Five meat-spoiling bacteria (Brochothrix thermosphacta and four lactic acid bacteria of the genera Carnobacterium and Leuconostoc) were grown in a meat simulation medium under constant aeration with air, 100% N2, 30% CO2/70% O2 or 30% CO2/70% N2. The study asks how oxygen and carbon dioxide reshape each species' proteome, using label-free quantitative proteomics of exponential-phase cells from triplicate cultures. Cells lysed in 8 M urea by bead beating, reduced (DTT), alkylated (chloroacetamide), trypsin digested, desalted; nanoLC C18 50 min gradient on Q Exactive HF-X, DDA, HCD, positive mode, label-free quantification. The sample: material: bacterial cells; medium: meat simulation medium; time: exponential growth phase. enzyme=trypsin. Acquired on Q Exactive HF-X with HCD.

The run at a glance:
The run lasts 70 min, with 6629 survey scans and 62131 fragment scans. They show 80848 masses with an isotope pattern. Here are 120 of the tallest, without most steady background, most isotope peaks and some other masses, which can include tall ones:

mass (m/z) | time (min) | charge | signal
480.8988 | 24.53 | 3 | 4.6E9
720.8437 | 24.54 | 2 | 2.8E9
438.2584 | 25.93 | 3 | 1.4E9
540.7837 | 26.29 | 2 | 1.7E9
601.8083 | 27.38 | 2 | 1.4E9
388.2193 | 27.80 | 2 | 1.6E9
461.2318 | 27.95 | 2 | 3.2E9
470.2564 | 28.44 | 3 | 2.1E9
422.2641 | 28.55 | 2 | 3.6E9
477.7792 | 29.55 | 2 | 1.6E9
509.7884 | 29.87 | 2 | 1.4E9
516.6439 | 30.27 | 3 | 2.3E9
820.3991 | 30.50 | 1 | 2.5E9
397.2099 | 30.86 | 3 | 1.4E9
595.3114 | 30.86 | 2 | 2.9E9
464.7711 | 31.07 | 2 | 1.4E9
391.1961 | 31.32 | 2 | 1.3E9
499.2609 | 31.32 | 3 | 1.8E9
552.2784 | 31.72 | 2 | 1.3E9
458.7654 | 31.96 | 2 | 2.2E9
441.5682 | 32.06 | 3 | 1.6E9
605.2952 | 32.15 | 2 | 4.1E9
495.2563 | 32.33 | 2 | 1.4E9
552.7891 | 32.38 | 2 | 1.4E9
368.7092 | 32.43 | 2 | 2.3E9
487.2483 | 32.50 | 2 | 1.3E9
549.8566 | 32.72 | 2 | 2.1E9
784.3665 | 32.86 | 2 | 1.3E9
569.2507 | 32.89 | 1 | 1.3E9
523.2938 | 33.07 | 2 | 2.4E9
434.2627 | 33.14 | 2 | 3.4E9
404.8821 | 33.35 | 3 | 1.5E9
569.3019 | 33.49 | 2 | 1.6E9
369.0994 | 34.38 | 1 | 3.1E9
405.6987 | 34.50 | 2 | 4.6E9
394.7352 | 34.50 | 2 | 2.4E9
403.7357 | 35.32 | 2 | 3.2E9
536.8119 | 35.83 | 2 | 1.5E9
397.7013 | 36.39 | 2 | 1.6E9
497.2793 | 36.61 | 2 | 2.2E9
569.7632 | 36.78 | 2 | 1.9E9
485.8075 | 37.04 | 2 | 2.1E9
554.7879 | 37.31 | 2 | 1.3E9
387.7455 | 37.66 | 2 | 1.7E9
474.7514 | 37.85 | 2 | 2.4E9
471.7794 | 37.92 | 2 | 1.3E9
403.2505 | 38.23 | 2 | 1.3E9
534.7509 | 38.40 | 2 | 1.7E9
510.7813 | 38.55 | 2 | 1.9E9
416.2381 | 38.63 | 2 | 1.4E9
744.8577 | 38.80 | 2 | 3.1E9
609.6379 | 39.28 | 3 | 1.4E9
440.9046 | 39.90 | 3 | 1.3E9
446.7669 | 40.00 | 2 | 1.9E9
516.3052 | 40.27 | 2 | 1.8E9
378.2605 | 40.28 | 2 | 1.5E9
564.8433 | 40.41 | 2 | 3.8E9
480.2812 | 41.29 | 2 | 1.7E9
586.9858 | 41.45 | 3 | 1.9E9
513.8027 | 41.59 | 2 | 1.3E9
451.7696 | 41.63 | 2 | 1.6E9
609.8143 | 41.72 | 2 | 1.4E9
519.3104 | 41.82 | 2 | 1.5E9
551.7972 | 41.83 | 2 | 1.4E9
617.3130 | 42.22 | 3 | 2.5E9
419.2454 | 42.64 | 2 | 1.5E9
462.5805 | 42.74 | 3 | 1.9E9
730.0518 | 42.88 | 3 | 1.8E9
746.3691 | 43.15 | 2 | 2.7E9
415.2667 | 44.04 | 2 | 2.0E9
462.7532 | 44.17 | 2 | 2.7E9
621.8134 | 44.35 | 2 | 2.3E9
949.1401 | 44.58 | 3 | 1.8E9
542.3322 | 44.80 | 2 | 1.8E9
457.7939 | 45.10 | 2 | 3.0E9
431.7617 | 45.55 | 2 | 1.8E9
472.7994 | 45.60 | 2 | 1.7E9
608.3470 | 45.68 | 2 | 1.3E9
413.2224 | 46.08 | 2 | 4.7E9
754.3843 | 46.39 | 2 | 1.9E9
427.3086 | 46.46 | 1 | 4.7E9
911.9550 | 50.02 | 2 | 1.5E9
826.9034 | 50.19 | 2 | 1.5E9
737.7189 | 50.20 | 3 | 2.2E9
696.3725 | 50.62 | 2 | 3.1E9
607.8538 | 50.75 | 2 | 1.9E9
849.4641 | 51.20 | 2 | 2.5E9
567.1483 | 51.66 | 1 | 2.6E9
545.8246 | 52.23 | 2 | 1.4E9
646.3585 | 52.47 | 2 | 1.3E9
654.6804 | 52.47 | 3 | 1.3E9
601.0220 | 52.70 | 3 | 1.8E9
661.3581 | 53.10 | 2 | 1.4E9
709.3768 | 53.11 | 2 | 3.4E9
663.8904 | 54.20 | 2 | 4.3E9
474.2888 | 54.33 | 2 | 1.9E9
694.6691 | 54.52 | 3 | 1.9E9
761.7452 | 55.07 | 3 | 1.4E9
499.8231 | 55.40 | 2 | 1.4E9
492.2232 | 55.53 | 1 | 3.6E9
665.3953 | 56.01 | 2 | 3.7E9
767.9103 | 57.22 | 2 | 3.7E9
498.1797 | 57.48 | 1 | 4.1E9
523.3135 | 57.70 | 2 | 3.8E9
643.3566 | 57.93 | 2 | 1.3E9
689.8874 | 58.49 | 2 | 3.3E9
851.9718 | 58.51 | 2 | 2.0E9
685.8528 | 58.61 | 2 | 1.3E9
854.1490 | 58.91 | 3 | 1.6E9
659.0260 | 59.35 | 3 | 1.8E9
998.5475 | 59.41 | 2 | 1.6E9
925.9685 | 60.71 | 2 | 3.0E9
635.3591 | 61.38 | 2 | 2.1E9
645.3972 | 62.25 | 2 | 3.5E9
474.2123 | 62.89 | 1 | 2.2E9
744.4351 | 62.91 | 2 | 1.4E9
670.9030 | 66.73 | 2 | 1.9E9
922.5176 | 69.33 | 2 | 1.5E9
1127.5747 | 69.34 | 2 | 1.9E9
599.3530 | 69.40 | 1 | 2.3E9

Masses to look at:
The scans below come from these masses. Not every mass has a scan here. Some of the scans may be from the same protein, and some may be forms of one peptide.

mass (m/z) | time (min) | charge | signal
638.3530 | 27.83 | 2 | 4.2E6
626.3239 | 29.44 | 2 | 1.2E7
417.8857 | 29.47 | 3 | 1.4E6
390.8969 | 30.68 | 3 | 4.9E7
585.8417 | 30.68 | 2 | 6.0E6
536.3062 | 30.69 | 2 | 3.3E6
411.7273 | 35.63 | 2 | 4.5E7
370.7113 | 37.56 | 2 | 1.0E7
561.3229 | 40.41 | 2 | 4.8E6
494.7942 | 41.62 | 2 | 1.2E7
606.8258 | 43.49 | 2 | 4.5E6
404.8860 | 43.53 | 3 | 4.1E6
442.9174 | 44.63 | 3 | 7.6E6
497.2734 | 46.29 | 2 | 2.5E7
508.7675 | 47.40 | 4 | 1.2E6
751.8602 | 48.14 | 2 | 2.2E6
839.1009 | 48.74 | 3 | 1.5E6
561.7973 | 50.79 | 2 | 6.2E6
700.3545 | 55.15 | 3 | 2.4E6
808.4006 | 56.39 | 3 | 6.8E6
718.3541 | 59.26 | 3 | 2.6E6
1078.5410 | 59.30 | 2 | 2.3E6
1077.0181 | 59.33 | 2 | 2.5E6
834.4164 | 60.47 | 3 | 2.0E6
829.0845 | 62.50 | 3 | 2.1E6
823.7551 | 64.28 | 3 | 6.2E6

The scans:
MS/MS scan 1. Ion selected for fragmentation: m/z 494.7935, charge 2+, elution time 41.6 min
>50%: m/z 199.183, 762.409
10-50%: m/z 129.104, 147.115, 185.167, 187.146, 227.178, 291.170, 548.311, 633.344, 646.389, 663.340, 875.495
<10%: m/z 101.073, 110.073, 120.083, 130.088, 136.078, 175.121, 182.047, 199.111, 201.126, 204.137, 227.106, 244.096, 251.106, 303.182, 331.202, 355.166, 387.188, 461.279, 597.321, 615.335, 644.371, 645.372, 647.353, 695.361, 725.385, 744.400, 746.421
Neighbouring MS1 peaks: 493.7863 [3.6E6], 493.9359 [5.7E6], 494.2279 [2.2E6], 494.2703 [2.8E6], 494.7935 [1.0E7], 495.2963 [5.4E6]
Ion assignments:
147.115 y1+
204.137 y2+
291.170 y3+
461.279 y5+
548.311 y6+
663.340 y7+
762.409 y8+
875.495 y9+
227.178 b2+
129.104 y1-H2O+
130.088 y1-NH3+
744.400 y8-H2O+
199.183 a2+
201.126 internal LS
ID: LLVDSGLSGK - 99%

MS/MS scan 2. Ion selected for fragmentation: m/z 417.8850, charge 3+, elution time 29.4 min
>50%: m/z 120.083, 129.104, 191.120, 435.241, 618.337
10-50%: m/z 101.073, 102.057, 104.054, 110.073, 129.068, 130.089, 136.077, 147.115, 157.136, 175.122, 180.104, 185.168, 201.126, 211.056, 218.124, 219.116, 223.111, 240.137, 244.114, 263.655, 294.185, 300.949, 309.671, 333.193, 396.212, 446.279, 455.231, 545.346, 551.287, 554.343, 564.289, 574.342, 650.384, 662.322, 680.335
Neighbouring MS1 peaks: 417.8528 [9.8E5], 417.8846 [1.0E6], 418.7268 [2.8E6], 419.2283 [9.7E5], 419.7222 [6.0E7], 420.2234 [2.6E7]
Ion assignments:
147.115 y1+
294.185 y2+
551.287 y4+
680.335 y5+
662.322 y5-H2O+
240.137 b2-H2O+
455.231 b5-H2O+
102.057 a1+
120.083 immonium F
ID: EKGTGVEEQFK - 90%

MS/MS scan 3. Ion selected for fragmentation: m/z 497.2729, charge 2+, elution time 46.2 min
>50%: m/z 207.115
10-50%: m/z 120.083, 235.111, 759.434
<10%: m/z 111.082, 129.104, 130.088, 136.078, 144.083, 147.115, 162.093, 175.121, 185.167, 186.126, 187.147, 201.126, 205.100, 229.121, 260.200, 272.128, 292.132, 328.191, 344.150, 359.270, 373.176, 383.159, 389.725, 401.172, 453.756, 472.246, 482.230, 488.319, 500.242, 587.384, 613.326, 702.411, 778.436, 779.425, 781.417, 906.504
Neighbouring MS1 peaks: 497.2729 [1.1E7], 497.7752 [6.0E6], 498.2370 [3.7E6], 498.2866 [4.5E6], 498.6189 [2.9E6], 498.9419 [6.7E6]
Ion assignments:
147.115 y1+
260.200 y2+
359.270 y3+
587.384 y5+
702.411 y6+
759.434 y7+
906.504 y8+
453.756 y8++
235.111 b2+
292.132 b3+
129.104 y1-H2O+
130.088 y1-NH3+
207.115 a2+
201.126 internal VE-CO
205.100 internal FG
229.121 internal VE
272.128 internal GDV
328.191 internal VEV
344.150 internal DVE
401.172 internal GDVE
120.083 immonium F
ID: SFGDVEVLK - 99%

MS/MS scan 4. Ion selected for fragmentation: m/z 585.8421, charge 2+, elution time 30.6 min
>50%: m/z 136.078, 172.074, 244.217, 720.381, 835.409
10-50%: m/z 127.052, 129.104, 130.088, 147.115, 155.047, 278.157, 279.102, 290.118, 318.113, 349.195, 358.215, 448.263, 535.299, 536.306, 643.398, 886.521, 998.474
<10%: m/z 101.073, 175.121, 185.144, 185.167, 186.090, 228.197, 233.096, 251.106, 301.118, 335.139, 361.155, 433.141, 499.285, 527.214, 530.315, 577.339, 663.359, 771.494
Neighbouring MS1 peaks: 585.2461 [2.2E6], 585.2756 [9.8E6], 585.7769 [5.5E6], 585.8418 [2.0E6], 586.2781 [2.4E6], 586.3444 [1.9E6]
Ion assignments:
175.121 y1+
530.315 y4+
643.398 y5+
771.494 y6+
886.521 y7+
536.306 y9++
499.285 y8-NH3++
129.104 a2+
101.073 immonium Q
ID: VGQDKLNQLR - 90%

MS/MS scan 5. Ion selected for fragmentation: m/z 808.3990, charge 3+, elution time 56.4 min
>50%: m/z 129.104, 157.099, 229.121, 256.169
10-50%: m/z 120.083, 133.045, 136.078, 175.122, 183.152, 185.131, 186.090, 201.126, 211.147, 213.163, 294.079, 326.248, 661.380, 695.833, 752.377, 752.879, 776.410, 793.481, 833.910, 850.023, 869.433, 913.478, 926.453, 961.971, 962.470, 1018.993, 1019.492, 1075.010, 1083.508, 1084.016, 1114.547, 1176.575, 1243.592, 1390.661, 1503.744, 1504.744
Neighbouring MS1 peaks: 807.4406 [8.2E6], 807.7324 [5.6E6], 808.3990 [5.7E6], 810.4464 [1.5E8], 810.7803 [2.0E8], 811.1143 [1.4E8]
Ion assignments:
175.122 y1+
661.380 y5+
776.410 y6+
913.478 y7+
1114.547 y9+
1243.592 y10+
1390.661 y11+
695.833 y11++
1503.744 y12+
752.377 y12++
833.910 y13++
869.433 y14++
926.453 y15++
961.971 y16++
1018.993 y17++
1083.508 y18++
157.099 b2+
256.169 b3+
1075.010 y18-NH3++
129.104 a2+
186.090 internal NA
201.126 internal VE-CO
229.121 internal VE
120.083 immonium F
136.078 immonium Y
752.879 y12++ iso1
962.470 y16++ iso1
1019.492 y17++ iso1
1084.016 y18++ iso1
1504.744 y12+ iso1
ID: GVVENANAYLFESNHDLEMLR picked at isotope +2 - 70%; else GVVEN(+0.98)ANAYLFESNHDLEMLR picked at isotope +1 - 30%

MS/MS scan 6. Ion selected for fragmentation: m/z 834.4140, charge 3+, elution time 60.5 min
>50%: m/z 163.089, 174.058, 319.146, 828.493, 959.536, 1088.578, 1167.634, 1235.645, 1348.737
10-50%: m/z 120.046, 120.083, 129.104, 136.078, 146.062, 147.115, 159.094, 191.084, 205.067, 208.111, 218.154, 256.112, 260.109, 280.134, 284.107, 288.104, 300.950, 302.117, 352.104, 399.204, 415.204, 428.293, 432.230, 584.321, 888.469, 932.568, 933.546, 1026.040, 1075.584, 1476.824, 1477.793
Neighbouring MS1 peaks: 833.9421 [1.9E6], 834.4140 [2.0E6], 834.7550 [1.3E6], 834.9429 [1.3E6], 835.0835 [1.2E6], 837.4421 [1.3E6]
Ion assignments:
147.115 y1+
1167.634 y10+
584.321 y10++
888.469 y15++
1026.040 y17++
205.067 b2+
352.104 b3+
129.104 y1-H2O+
288.104 b3-CH4SO+
120.083 immonium F
ID: M(+15.99)GM(+15.99)VFQSFNLFPHMTVVENLK - 90%

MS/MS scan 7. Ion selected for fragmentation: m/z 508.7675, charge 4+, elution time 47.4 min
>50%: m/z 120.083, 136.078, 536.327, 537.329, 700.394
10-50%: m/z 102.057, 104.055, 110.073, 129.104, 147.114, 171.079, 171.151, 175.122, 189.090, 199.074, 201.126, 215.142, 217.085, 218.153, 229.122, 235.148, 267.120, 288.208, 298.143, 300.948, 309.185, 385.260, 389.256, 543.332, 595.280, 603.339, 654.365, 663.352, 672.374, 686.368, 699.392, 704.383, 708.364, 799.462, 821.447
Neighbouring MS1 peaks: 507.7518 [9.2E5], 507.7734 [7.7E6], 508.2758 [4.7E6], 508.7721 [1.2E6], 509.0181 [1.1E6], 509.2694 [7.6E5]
Ion assignments:
147.114 y1+
218.153 y2+
595.280 y5+
298.143 y5++
708.364 y6+
821.447 y7+
129.104 y1-H2O+
201.126 y2-NH3+
267.120 a2+
102.057 immonium E
104.055 immonium M
110.073 immonium H
120.083 immonium F
136.078 immonium Y
ID: MYTLHPEPNKLLFDDAK - 90%
Probably mixed in: IRDAFTFEGTPIR, charge 3, m/z 508.28; its peaks: y1+ 175.122, y2+ 288.208, y3+ 385.260, y5+ 543.332, y6+ 672.374, b6+ 704.383

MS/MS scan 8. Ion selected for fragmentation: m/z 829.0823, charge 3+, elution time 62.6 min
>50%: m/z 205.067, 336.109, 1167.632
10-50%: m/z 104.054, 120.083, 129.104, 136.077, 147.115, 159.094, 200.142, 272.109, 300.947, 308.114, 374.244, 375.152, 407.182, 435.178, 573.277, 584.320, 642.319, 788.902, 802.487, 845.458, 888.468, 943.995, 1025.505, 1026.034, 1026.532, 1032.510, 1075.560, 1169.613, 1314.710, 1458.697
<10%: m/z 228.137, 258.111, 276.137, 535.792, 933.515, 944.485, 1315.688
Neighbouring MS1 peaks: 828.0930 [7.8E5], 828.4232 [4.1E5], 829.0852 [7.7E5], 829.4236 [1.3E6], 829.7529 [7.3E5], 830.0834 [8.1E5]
Compared with scan 6, the neutral mass is about 16.00 Da lighter. Recurring here: scan 6's b2+, y1+, y10+, y10++, y15++ and y17++. Moved by the same mass: that scan's b3+ to 336.109.
Ion assignments:
147.115 y1+
374.244 y3+
933.515 y8+
535.792 y9++
1167.632 y10+
584.320 y10++
1314.710 y11+
888.468 y15++
1026.034 y17++
1075.560 y18++
1169.613 y20++
205.067 b2+
336.109 b3+
435.178 b4+
129.104 y1-H2O+
943.995 y16-NH3++
272.109 b3-CH4SO+
308.114 a3+
407.182 a4+
200.142 internal NL-CO
228.137 internal NL
276.137 internal FQ
104.054 immonium M
120.083 immonium F
1026.532 y17++ iso1
ID: M(+15.99)GMVFQSFNLFPHMTVVENLK - 95%; else MGM(+15.99)VFQSFNLFPHMTVVENLK - 5%

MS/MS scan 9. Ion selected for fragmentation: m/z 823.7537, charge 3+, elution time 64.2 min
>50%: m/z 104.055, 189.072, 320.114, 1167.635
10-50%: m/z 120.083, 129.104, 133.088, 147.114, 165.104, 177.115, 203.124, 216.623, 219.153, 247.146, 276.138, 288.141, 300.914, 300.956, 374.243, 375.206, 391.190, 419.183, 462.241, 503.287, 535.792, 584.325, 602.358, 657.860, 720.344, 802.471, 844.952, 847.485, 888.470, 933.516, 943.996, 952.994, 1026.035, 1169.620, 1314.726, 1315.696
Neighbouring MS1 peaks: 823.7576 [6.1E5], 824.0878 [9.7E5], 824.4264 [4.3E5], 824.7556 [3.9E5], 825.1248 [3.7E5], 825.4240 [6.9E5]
Compared with scan 8, this peptide measures about 15.99 Da lighter. The peaks in common include that scan's y1+, y3+, y8+, y9++, y10+, y10++, y15++ and y17++. Moved by the same mass: scan 8's b3+ to 320.114, b4+ to 419.183.
Ion assignments:
147.114 y1+
374.243 y3+
503.287 y4+
602.358 y5+
802.471 y7+
933.516 y8+
535.792 y9++
1167.635 y10+
584.325 y10++
657.860 y11++
844.952 y14++
888.470 y15++
1026.035 y17++
189.072 b2+
320.114 b3+
419.183 b4+
129.104 y1-H2O+
943.996 y16-NH3++
391.190 a4+
219.153 internal VF-CO
247.146 internal VF
276.138 internal FQ
288.141 internal GMV
375.206 internal VFQ
462.241 internal VFQS
104.055 immonium M
120.083 immonium F
ID: MGMVFQSFNLFPHMTVVENLK - 99%

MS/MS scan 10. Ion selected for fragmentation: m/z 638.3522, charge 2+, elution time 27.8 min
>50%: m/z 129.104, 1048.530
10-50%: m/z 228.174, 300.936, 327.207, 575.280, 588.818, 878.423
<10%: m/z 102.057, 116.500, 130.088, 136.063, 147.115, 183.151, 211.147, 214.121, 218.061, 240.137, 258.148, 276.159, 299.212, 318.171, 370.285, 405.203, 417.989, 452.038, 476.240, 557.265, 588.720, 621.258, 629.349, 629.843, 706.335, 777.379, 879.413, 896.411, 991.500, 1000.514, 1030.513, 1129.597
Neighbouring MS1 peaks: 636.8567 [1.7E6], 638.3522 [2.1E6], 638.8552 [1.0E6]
Ion assignments:
147.115 y1+
276.159 y2+
405.203 y3+
476.240 y4+
706.335 y6+
777.379 y7+
878.423 y8+
991.500 y9+
1048.530 y10+
588.818 y11++
228.174 b2+
1129.597 b11+
129.104 y1-H2O+
130.088 y1-NH3+
258.148 y2-H2O+
1030.513 y10-H2O+
211.147 b2-NH3+
327.207 b7-H2O++
629.349 precursor-H2O++
629.843 precursor-NH3++
299.212 internal KGL
102.057 immonium E
ID: VKGLTATEAEEK - 99%

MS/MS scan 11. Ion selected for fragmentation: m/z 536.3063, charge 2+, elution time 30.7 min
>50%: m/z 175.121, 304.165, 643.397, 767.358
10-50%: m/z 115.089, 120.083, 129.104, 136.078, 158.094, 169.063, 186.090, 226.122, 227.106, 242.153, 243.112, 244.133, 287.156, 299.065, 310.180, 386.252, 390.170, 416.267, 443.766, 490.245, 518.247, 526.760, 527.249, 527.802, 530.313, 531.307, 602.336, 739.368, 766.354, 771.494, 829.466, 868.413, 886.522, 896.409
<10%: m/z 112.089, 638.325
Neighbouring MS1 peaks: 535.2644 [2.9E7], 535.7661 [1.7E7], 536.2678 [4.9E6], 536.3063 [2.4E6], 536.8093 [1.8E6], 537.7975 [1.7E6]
Compared with scan 4, this peptide measures about 99.07 Da lighter. Recurring here: scan 4's y1+, y4+, y5+, y6+ and y7+.
Ion assignments:
175.121 y1+
416.267 y3+
530.313 y4+
643.397 y5+
771.494 y6+
386.252 y6++
886.522 y7+
443.766 y7++
186.090 b2+
169.063 b2-NH3+
158.094 a2+
242.153 internal QL
243.112 internal NQ
244.133 internal DK
112.089 immonium R-NH3
ID: GQDKLNQLR - 99%

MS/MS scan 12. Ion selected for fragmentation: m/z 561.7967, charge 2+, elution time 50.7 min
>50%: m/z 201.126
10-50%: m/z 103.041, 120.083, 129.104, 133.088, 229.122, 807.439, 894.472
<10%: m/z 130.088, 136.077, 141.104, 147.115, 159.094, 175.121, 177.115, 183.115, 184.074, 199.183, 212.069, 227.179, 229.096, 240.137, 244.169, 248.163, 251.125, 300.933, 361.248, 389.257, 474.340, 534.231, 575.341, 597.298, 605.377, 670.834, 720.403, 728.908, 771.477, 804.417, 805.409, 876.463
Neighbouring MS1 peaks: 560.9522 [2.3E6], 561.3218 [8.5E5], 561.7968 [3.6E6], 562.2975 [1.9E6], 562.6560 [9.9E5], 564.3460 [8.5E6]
Ion assignments:
147.115 y1+
248.163 y2+
361.248 y3+
474.340 y4+
605.377 y5+
720.403 y6+
807.439 y7+
894.472 y8+
229.122 b2+
129.104 y1-H2O+
130.088 y1-NH3+
876.463 y8-H2O+
201.126 a2+
199.183 internal LL-CO
227.179 internal LL
ID: DLSSDMLLTK - 99%

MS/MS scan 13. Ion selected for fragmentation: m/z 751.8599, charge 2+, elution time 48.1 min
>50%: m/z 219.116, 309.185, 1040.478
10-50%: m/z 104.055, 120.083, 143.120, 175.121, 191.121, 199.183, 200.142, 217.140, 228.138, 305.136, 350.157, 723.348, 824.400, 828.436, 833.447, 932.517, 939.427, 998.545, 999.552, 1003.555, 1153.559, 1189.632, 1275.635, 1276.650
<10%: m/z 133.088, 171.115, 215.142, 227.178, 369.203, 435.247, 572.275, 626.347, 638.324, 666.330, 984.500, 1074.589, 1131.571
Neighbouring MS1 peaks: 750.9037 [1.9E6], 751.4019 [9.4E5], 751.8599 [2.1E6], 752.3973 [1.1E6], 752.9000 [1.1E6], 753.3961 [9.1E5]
Ion assignments:
175.121 y1+
666.330 y5+
723.348 y6+
824.400 y7+
939.427 y8+
1040.478 y9+
1153.559 y10+
219.116 b2+
350.157 b3+
191.121 a2+
104.055 immonium M
120.083 immonium F
ID: FAMITDTGYVNDR - 99%
Probably mixed in: NLSDAAVSTVEIER, charge 2, m/z 752.40; its peaks: b2+ 228.138, b6+ 572.275, y7+ 833.447, y8+ 932.517, y9+ 1003.555, y10+ 1074.589, y12+ 1276.650

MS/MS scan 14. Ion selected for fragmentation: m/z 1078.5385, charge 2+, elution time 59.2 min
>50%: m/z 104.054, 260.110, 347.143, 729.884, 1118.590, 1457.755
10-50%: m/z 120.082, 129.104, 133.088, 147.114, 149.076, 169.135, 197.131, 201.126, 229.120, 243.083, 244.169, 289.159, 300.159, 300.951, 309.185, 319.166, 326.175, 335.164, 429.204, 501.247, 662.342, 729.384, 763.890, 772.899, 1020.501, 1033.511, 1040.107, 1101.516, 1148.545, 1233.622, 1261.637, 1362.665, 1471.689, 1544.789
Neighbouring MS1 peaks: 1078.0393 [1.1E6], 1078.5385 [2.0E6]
Ion assignments:
147.114 y1+
1118.590 y10+
229.120 b2+
300.159 b3+
429.204 b4+
1233.622 b12+
1471.689 b14+
129.104 y1-H2O+
201.126 a2+
104.054 immonium M
120.082 immonium F
ID: DLAESGMTMVVVTHEMGFAK picked at isotope +3 - 50%

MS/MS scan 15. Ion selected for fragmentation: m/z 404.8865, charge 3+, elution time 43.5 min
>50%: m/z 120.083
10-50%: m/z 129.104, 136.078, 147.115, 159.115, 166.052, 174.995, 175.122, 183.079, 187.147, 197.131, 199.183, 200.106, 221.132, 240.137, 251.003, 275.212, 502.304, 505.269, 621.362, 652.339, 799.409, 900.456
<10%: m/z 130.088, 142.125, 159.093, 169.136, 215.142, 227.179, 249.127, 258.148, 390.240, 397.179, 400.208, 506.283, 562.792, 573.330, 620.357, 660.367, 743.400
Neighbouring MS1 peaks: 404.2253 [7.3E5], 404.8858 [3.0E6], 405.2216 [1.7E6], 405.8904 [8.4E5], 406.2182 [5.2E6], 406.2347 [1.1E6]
Ion assignments:
147.115 y1+
275.212 y2+
390.240 y3+
505.269 y4+
652.339 y5+
799.409 y6+
400.208 y6++
900.456 y7+
200.106 b2+
129.104 y1-H2O+
130.088 y1-NH3+
562.792 y9-NH3++
183.079 b2-NH3+
187.147 internal LT-CO
197.131 internal LT-H2O
215.142 internal LT
221.132 internal TF-CO
249.127 internal TF
120.083 immonium F
ID: AQLTFFDDKK - 99%

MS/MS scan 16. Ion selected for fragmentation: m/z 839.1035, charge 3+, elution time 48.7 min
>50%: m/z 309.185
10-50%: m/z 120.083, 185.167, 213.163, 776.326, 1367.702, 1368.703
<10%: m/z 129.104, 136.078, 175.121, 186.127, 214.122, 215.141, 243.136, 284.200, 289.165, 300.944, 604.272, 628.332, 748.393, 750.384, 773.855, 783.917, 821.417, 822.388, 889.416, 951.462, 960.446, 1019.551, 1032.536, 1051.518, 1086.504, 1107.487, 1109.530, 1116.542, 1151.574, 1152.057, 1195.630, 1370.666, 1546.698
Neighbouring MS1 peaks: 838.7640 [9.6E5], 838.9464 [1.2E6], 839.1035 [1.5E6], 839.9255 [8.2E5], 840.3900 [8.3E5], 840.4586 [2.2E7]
Ion assignments:
175.121 y1+
604.272 y5+
776.326 y7+
889.416 y8+
960.446 y9+
1107.487 y10+
1546.698 y14+
773.855 y14++
951.462 y17++
1051.518 y19++
1151.574 y21++
213.163 b2+
284.200 b3+
185.167 a2+
ID: VLAESLNLKPENVM(+15.99)AIGDAENDR picked at isotope +1 - 98%

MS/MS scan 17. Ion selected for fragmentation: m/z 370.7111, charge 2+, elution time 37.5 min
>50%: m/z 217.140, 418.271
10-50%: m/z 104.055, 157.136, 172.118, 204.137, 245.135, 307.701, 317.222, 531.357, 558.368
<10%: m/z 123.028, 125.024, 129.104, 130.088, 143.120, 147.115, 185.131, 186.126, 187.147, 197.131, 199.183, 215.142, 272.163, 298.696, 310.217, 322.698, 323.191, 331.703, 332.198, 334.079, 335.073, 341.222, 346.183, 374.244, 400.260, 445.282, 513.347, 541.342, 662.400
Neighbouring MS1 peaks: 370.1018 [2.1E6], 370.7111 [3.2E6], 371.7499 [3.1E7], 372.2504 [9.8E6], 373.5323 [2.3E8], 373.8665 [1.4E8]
Ion assignments: no ion series assigned
ID: unidentified

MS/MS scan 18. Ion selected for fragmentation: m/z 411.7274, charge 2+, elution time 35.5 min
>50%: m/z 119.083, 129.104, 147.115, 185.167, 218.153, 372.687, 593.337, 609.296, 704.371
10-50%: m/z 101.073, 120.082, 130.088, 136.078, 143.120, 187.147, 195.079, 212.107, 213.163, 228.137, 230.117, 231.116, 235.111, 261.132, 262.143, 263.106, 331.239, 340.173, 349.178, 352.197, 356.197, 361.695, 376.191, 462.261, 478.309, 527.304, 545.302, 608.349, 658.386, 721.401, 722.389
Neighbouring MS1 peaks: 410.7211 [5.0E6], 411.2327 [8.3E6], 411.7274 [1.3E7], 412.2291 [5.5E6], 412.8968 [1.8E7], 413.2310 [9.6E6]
Ion assignments:
147.115 y1+
218.153 y2+
331.239 y3+
478.309 y4+
593.337 y5+
721.401 y6+
230.117 b2+
129.104 y1-H2O+
130.088 y1-NH3+
704.371 y6-NH3+
352.197 y6-H2O++
212.107 b2-H2O+
376.191 internal DFL
101.073 immonium Q
120.082 immonium F
ID: TQDFLAK - 99%
Probably mixed in: VLM(+15.99)LSDK, charge 2, m/z 411.23; its peaks: b2+ 213.163, y2+ 262.143, y3+ 349.178, y4+ 462.261, y5+ 609.296, y6+ 722.389

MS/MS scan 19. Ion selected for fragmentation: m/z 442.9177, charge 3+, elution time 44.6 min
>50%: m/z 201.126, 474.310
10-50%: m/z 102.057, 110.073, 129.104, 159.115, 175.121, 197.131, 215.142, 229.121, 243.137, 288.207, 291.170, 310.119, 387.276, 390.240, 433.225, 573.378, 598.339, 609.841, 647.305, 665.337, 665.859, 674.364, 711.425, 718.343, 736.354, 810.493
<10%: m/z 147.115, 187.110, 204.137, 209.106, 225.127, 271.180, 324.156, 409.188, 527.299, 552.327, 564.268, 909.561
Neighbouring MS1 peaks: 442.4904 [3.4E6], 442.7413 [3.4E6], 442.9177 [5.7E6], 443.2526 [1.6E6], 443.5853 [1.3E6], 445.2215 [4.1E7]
Ion assignments:
175.121 y1+
288.207 y2+
387.276 y3+
474.310 y4+
573.378 y5+
243.137 b2+
271.180 y2-NH3+
225.127 b2-H2O+
433.225 b4-H2O+
564.268 b5-H2O+
736.354 b7-H2O+
102.057 a1+
215.142 a2+
159.115 internal VS-CO
187.110 internal VS
209.106 internal AH
110.073 immonium H
ID: ELAHMTAVSVLR - 99%

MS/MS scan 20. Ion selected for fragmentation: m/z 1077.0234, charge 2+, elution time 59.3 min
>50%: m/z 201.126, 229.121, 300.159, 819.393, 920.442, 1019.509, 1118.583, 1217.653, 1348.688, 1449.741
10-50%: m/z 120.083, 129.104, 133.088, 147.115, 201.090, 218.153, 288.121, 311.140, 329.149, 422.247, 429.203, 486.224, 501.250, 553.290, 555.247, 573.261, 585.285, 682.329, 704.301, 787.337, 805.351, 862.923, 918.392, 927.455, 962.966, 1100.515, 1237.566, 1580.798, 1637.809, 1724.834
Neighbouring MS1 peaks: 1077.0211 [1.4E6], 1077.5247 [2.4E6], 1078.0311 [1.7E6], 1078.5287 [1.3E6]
Ion assignments:
147.115 y1+
218.153 y2+
422.247 y4+
553.290 y5+
682.329 y6+
819.393 y7+
920.442 y8+
1019.509 y9+
1118.583 y10+
1217.653 y11+
1348.688 y12+
1449.741 y13+
1580.798 y14+
1637.809 y15+
1724.834 y16+
862.923 y16++
962.966 y18++
229.121 b2+
300.159 b3+
429.203 b4+
573.261 b6+
704.301 b7+
805.351 b8+
129.104 y1-H2O+
555.247 b6-H2O+
787.337 b8-H2O+
201.126 a2+
201.090 internal AE
288.121 internal AES
120.083 immonium F
ID: DLAESGMTMVVVTHEMGFAK - 99%

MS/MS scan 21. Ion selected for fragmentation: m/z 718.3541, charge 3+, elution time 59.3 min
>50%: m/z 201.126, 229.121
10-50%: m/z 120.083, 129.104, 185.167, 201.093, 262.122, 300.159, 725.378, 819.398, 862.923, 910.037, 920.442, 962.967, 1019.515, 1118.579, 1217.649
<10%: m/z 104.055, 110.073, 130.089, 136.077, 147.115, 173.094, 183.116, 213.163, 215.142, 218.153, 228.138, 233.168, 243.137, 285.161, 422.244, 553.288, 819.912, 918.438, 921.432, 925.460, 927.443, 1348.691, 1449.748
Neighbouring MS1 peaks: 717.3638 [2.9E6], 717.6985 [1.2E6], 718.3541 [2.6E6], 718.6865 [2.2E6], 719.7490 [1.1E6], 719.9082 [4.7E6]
Same neutral mass as scan 20, in a different charge state and at about the same time. Shared peaks include scan 20's y8+, y9+, y10+, y11+, y12+, y13+, y16++ and y18++.
Ion assignments:
147.115 y1+
218.153 y2+
183.116 y3++
422.244 y4+
553.288 y5+
819.398 y7+
920.442 y8+
1019.515 y9+
1118.579 y10+
1217.649 y11+
1348.691 y12+
1449.748 y13+
725.378 y13++
862.923 y16++
927.443 y17++
962.967 y18++
229.121 b2+
300.159 b3+
129.104 y1-H2O+
130.089 y1-NH3+
918.438 y17-H2O++
201.126 a2+
104.055 immonium M
110.073 immonium H
120.083 immonium F
ID: DLAESGMTMVVVTHEMGFAK - 99%

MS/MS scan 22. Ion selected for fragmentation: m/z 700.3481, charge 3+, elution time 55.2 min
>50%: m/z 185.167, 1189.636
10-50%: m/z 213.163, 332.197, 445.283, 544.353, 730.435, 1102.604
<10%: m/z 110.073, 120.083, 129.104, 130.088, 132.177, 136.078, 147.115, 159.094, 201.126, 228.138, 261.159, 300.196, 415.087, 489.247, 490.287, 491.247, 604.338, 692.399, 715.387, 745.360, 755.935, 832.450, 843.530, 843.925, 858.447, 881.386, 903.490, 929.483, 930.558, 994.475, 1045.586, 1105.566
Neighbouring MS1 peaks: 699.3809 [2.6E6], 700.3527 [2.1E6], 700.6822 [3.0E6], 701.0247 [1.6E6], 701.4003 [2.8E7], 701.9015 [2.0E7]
Ion assignments:
147.115 y1+
491.247 y5+
604.338 y6+
832.450 y8+
903.490 y9+
1105.566 y11+
881.386 b9+
994.475 b10+
129.104 y1-H2O+
130.088 y1-NH3+
110.073 immonium H
ID: GHLSNEDGAIAMAEVLGDATK - 90%

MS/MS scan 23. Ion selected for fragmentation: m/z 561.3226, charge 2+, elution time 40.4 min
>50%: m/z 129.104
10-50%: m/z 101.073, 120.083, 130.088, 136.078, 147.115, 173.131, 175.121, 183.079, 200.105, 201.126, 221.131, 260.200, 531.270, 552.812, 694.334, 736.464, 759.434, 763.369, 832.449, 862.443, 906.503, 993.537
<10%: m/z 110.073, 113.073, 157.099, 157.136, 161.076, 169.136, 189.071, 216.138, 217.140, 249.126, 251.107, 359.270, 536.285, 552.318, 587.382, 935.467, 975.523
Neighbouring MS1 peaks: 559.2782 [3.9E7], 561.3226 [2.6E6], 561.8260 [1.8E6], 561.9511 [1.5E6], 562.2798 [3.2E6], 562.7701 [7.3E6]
Against scan 3, the neutral mass is about 128.10 Da heavier. Shared peaks include scan 3's y1+, y2+, y3+, y5+, y7+ and y8+.
Ion assignments:
147.115 y1+
260.200 y2+
359.270 y3+
587.382 y5+
759.434 y7+
906.503 y8+
993.537 y9+
216.138 b2+
763.369 b7+
862.443 b8+
975.523 b9+
129.104 y1-H2O+
130.088 y1-NH3+
552.318 precursor-H2O++
552.812 precursor-NH3++
120.083 immonium F
ID: KSFGDVEVLK - 99%

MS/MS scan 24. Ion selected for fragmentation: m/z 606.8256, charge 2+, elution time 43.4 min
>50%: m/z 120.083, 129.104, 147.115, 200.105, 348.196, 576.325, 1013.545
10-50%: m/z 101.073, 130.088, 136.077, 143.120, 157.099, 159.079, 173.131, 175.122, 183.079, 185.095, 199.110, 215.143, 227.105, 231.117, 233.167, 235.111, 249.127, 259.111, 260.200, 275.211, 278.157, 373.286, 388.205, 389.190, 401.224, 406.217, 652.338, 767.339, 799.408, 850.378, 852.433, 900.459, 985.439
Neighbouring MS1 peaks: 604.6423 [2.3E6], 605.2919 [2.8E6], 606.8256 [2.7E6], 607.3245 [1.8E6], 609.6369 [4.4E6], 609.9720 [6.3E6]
Same neutral mass as scan 15, at another charge and at about the same time. Shared peaks include scan 15's b2+, y1+, y2+, y5+, y6+ and y7+.
Ion assignments:
147.115 y1+
275.211 y2+
652.338 y5+
799.408 y6+
900.459 y7+
1013.545 y8+
200.105 b2+
129.104 y1-H2O+
130.088 y1-NH3+
183.079 b2-NH3+
101.073 immonium Q
120.083 immonium F
ID: AQLTFFDDKK - 99%

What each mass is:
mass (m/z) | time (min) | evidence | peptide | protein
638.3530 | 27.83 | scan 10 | VKGLTATEAEEK | Amino acid ABC transporter ATP-binding protein (A0AAW9K379)
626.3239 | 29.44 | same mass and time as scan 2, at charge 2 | EKGTGVEEQFK | MBL fold metallo-hydrolase (A0AAW9K7U0)
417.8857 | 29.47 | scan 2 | EKGTGVEEQFK | MBL fold metallo-hydrolase (A0AAW9K7U0)
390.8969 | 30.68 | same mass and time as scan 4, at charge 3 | VGQDKLNQLR | Amino acid ABC transporter ATP-binding protein (A0AAW9K379)
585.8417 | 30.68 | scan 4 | VGQDKLNQLR | Amino acid ABC transporter ATP-binding protein (A0AAW9K379)
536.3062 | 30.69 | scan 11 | GQDKLNQLR | Amino acid ABC transporter ATP-binding protein (A0AAW9K379)
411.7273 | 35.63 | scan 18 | TQDFLAK | Amino acid ABC transporter ATP-binding protein (A0AAW9K379)
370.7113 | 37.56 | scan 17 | unlabelled | -
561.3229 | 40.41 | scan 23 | KSFGDVEVLK | Amino acid ABC transporter ATP-binding protein (A0AAW9K379)
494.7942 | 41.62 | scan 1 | LLVDSGLSGK | MBL fold metallo-hydrolase (A0AAW9K7U0)
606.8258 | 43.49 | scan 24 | AQLTFFDDKK | Cof-type HAD-IIB family hydrolase (A0AAW9KB16)
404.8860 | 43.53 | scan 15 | AQLTFFDDKK | Cof-type HAD-IIB family hydrolase (A0AAW9KB16)
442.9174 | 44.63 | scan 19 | ELAHMTAVSVLR | MBL fold metallo-hydrolase (A0AAW9K7U0)
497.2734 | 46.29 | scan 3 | SFGDVEVLK | Amino acid ABC transporter ATP-binding protein (A0AAW9K379)
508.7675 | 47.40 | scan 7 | MYTLHPEPNKLLFDDAK | Cof-type HAD-IIB family hydrolase (A0AAW9KB16)
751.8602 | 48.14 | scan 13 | FAMITDTGYVNDR | MBL fold metallo-hydrolase (A0AAW9K7U0)
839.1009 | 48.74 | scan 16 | VLAESLNLKPENVM(+15.99)AIGDAENDR picked at isotope +1 | Cof-type HAD-IIB family hydrolase (A0AAW9KB16)
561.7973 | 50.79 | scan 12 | DLSSDMLLTK | Cof-type HAD-IIB family hydrolase (A0AAW9KB16)
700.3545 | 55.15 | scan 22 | GHLSNEDGAIAMAEVLGDATK | MBL fold metallo-hydrolase (A0AAW9K7U0)
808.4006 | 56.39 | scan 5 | GVVENANAYLFESNHDLEMLR picked at isotope +2 (uncertain) | MBL fold metallo-hydrolase (A0AAW9K7U0)
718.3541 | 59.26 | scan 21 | DLAESGMTMVVVTHEMGFAK | Amino acid ABC transporter ATP-binding protein (A0AAW9K379)
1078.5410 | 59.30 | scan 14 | DLAESGMTMVVVTHEMGFAK picked at isotope +3 (uncertain) | Amino acid ABC transporter ATP-binding protein (A0AAW9K379), if the peptide is right
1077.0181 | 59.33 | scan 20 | DLAESGMTMVVVTHEMGFAK | Amino acid ABC transporter ATP-binding protein (A0AAW9K379)
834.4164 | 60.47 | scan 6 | M(+15.99)GM(+15.99)VFQSFNLFPHMTVVENLK | Amino acid ABC transporter ATP-binding protein (A0AAW9K379)
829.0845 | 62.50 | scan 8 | M(+15.99)GMVFQSFNLFPHMTVVENLK (site uncertain) | Amino acid ABC transporter ATP-binding protein (A0AAW9K379)
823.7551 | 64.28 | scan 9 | MGMVFQSFNLFPHMTVVENLK | Amino acid ABC transporter ATP-binding protein (A0AAW9K379)

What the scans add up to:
- Scans 1, 2, 5, 13, 19 and 22: 6 peptides of MBL fold metallo-hydrolase (RAK27_14340, A0AAW9K7U0). These scans cover residues 32-41, 146-158, 161-181, 198-218 and 233-255 of its 270 residues.
- Scans 3, 4, 6, 8, 9, 10, 11, 18, 20, 21 and 23: 8 peptides of Amino acid ABC transporter ATP-binding protein (RAK27_05965, A0AAW9K379). These scans cover residues 9-18, 68-77, 80-100, 106-117, 182-201 and 233-239 of its 241 residues. Scan 14 may belong here too.
- Scans 7, 12, 15, 16 and 24: 4 peptides of Cof-type HAD-IIB family hydrolase (RAK27_16935, A0AAW9KB16). These scans cover residues 104-130, 143-152 and 202-224 of its 270 residues.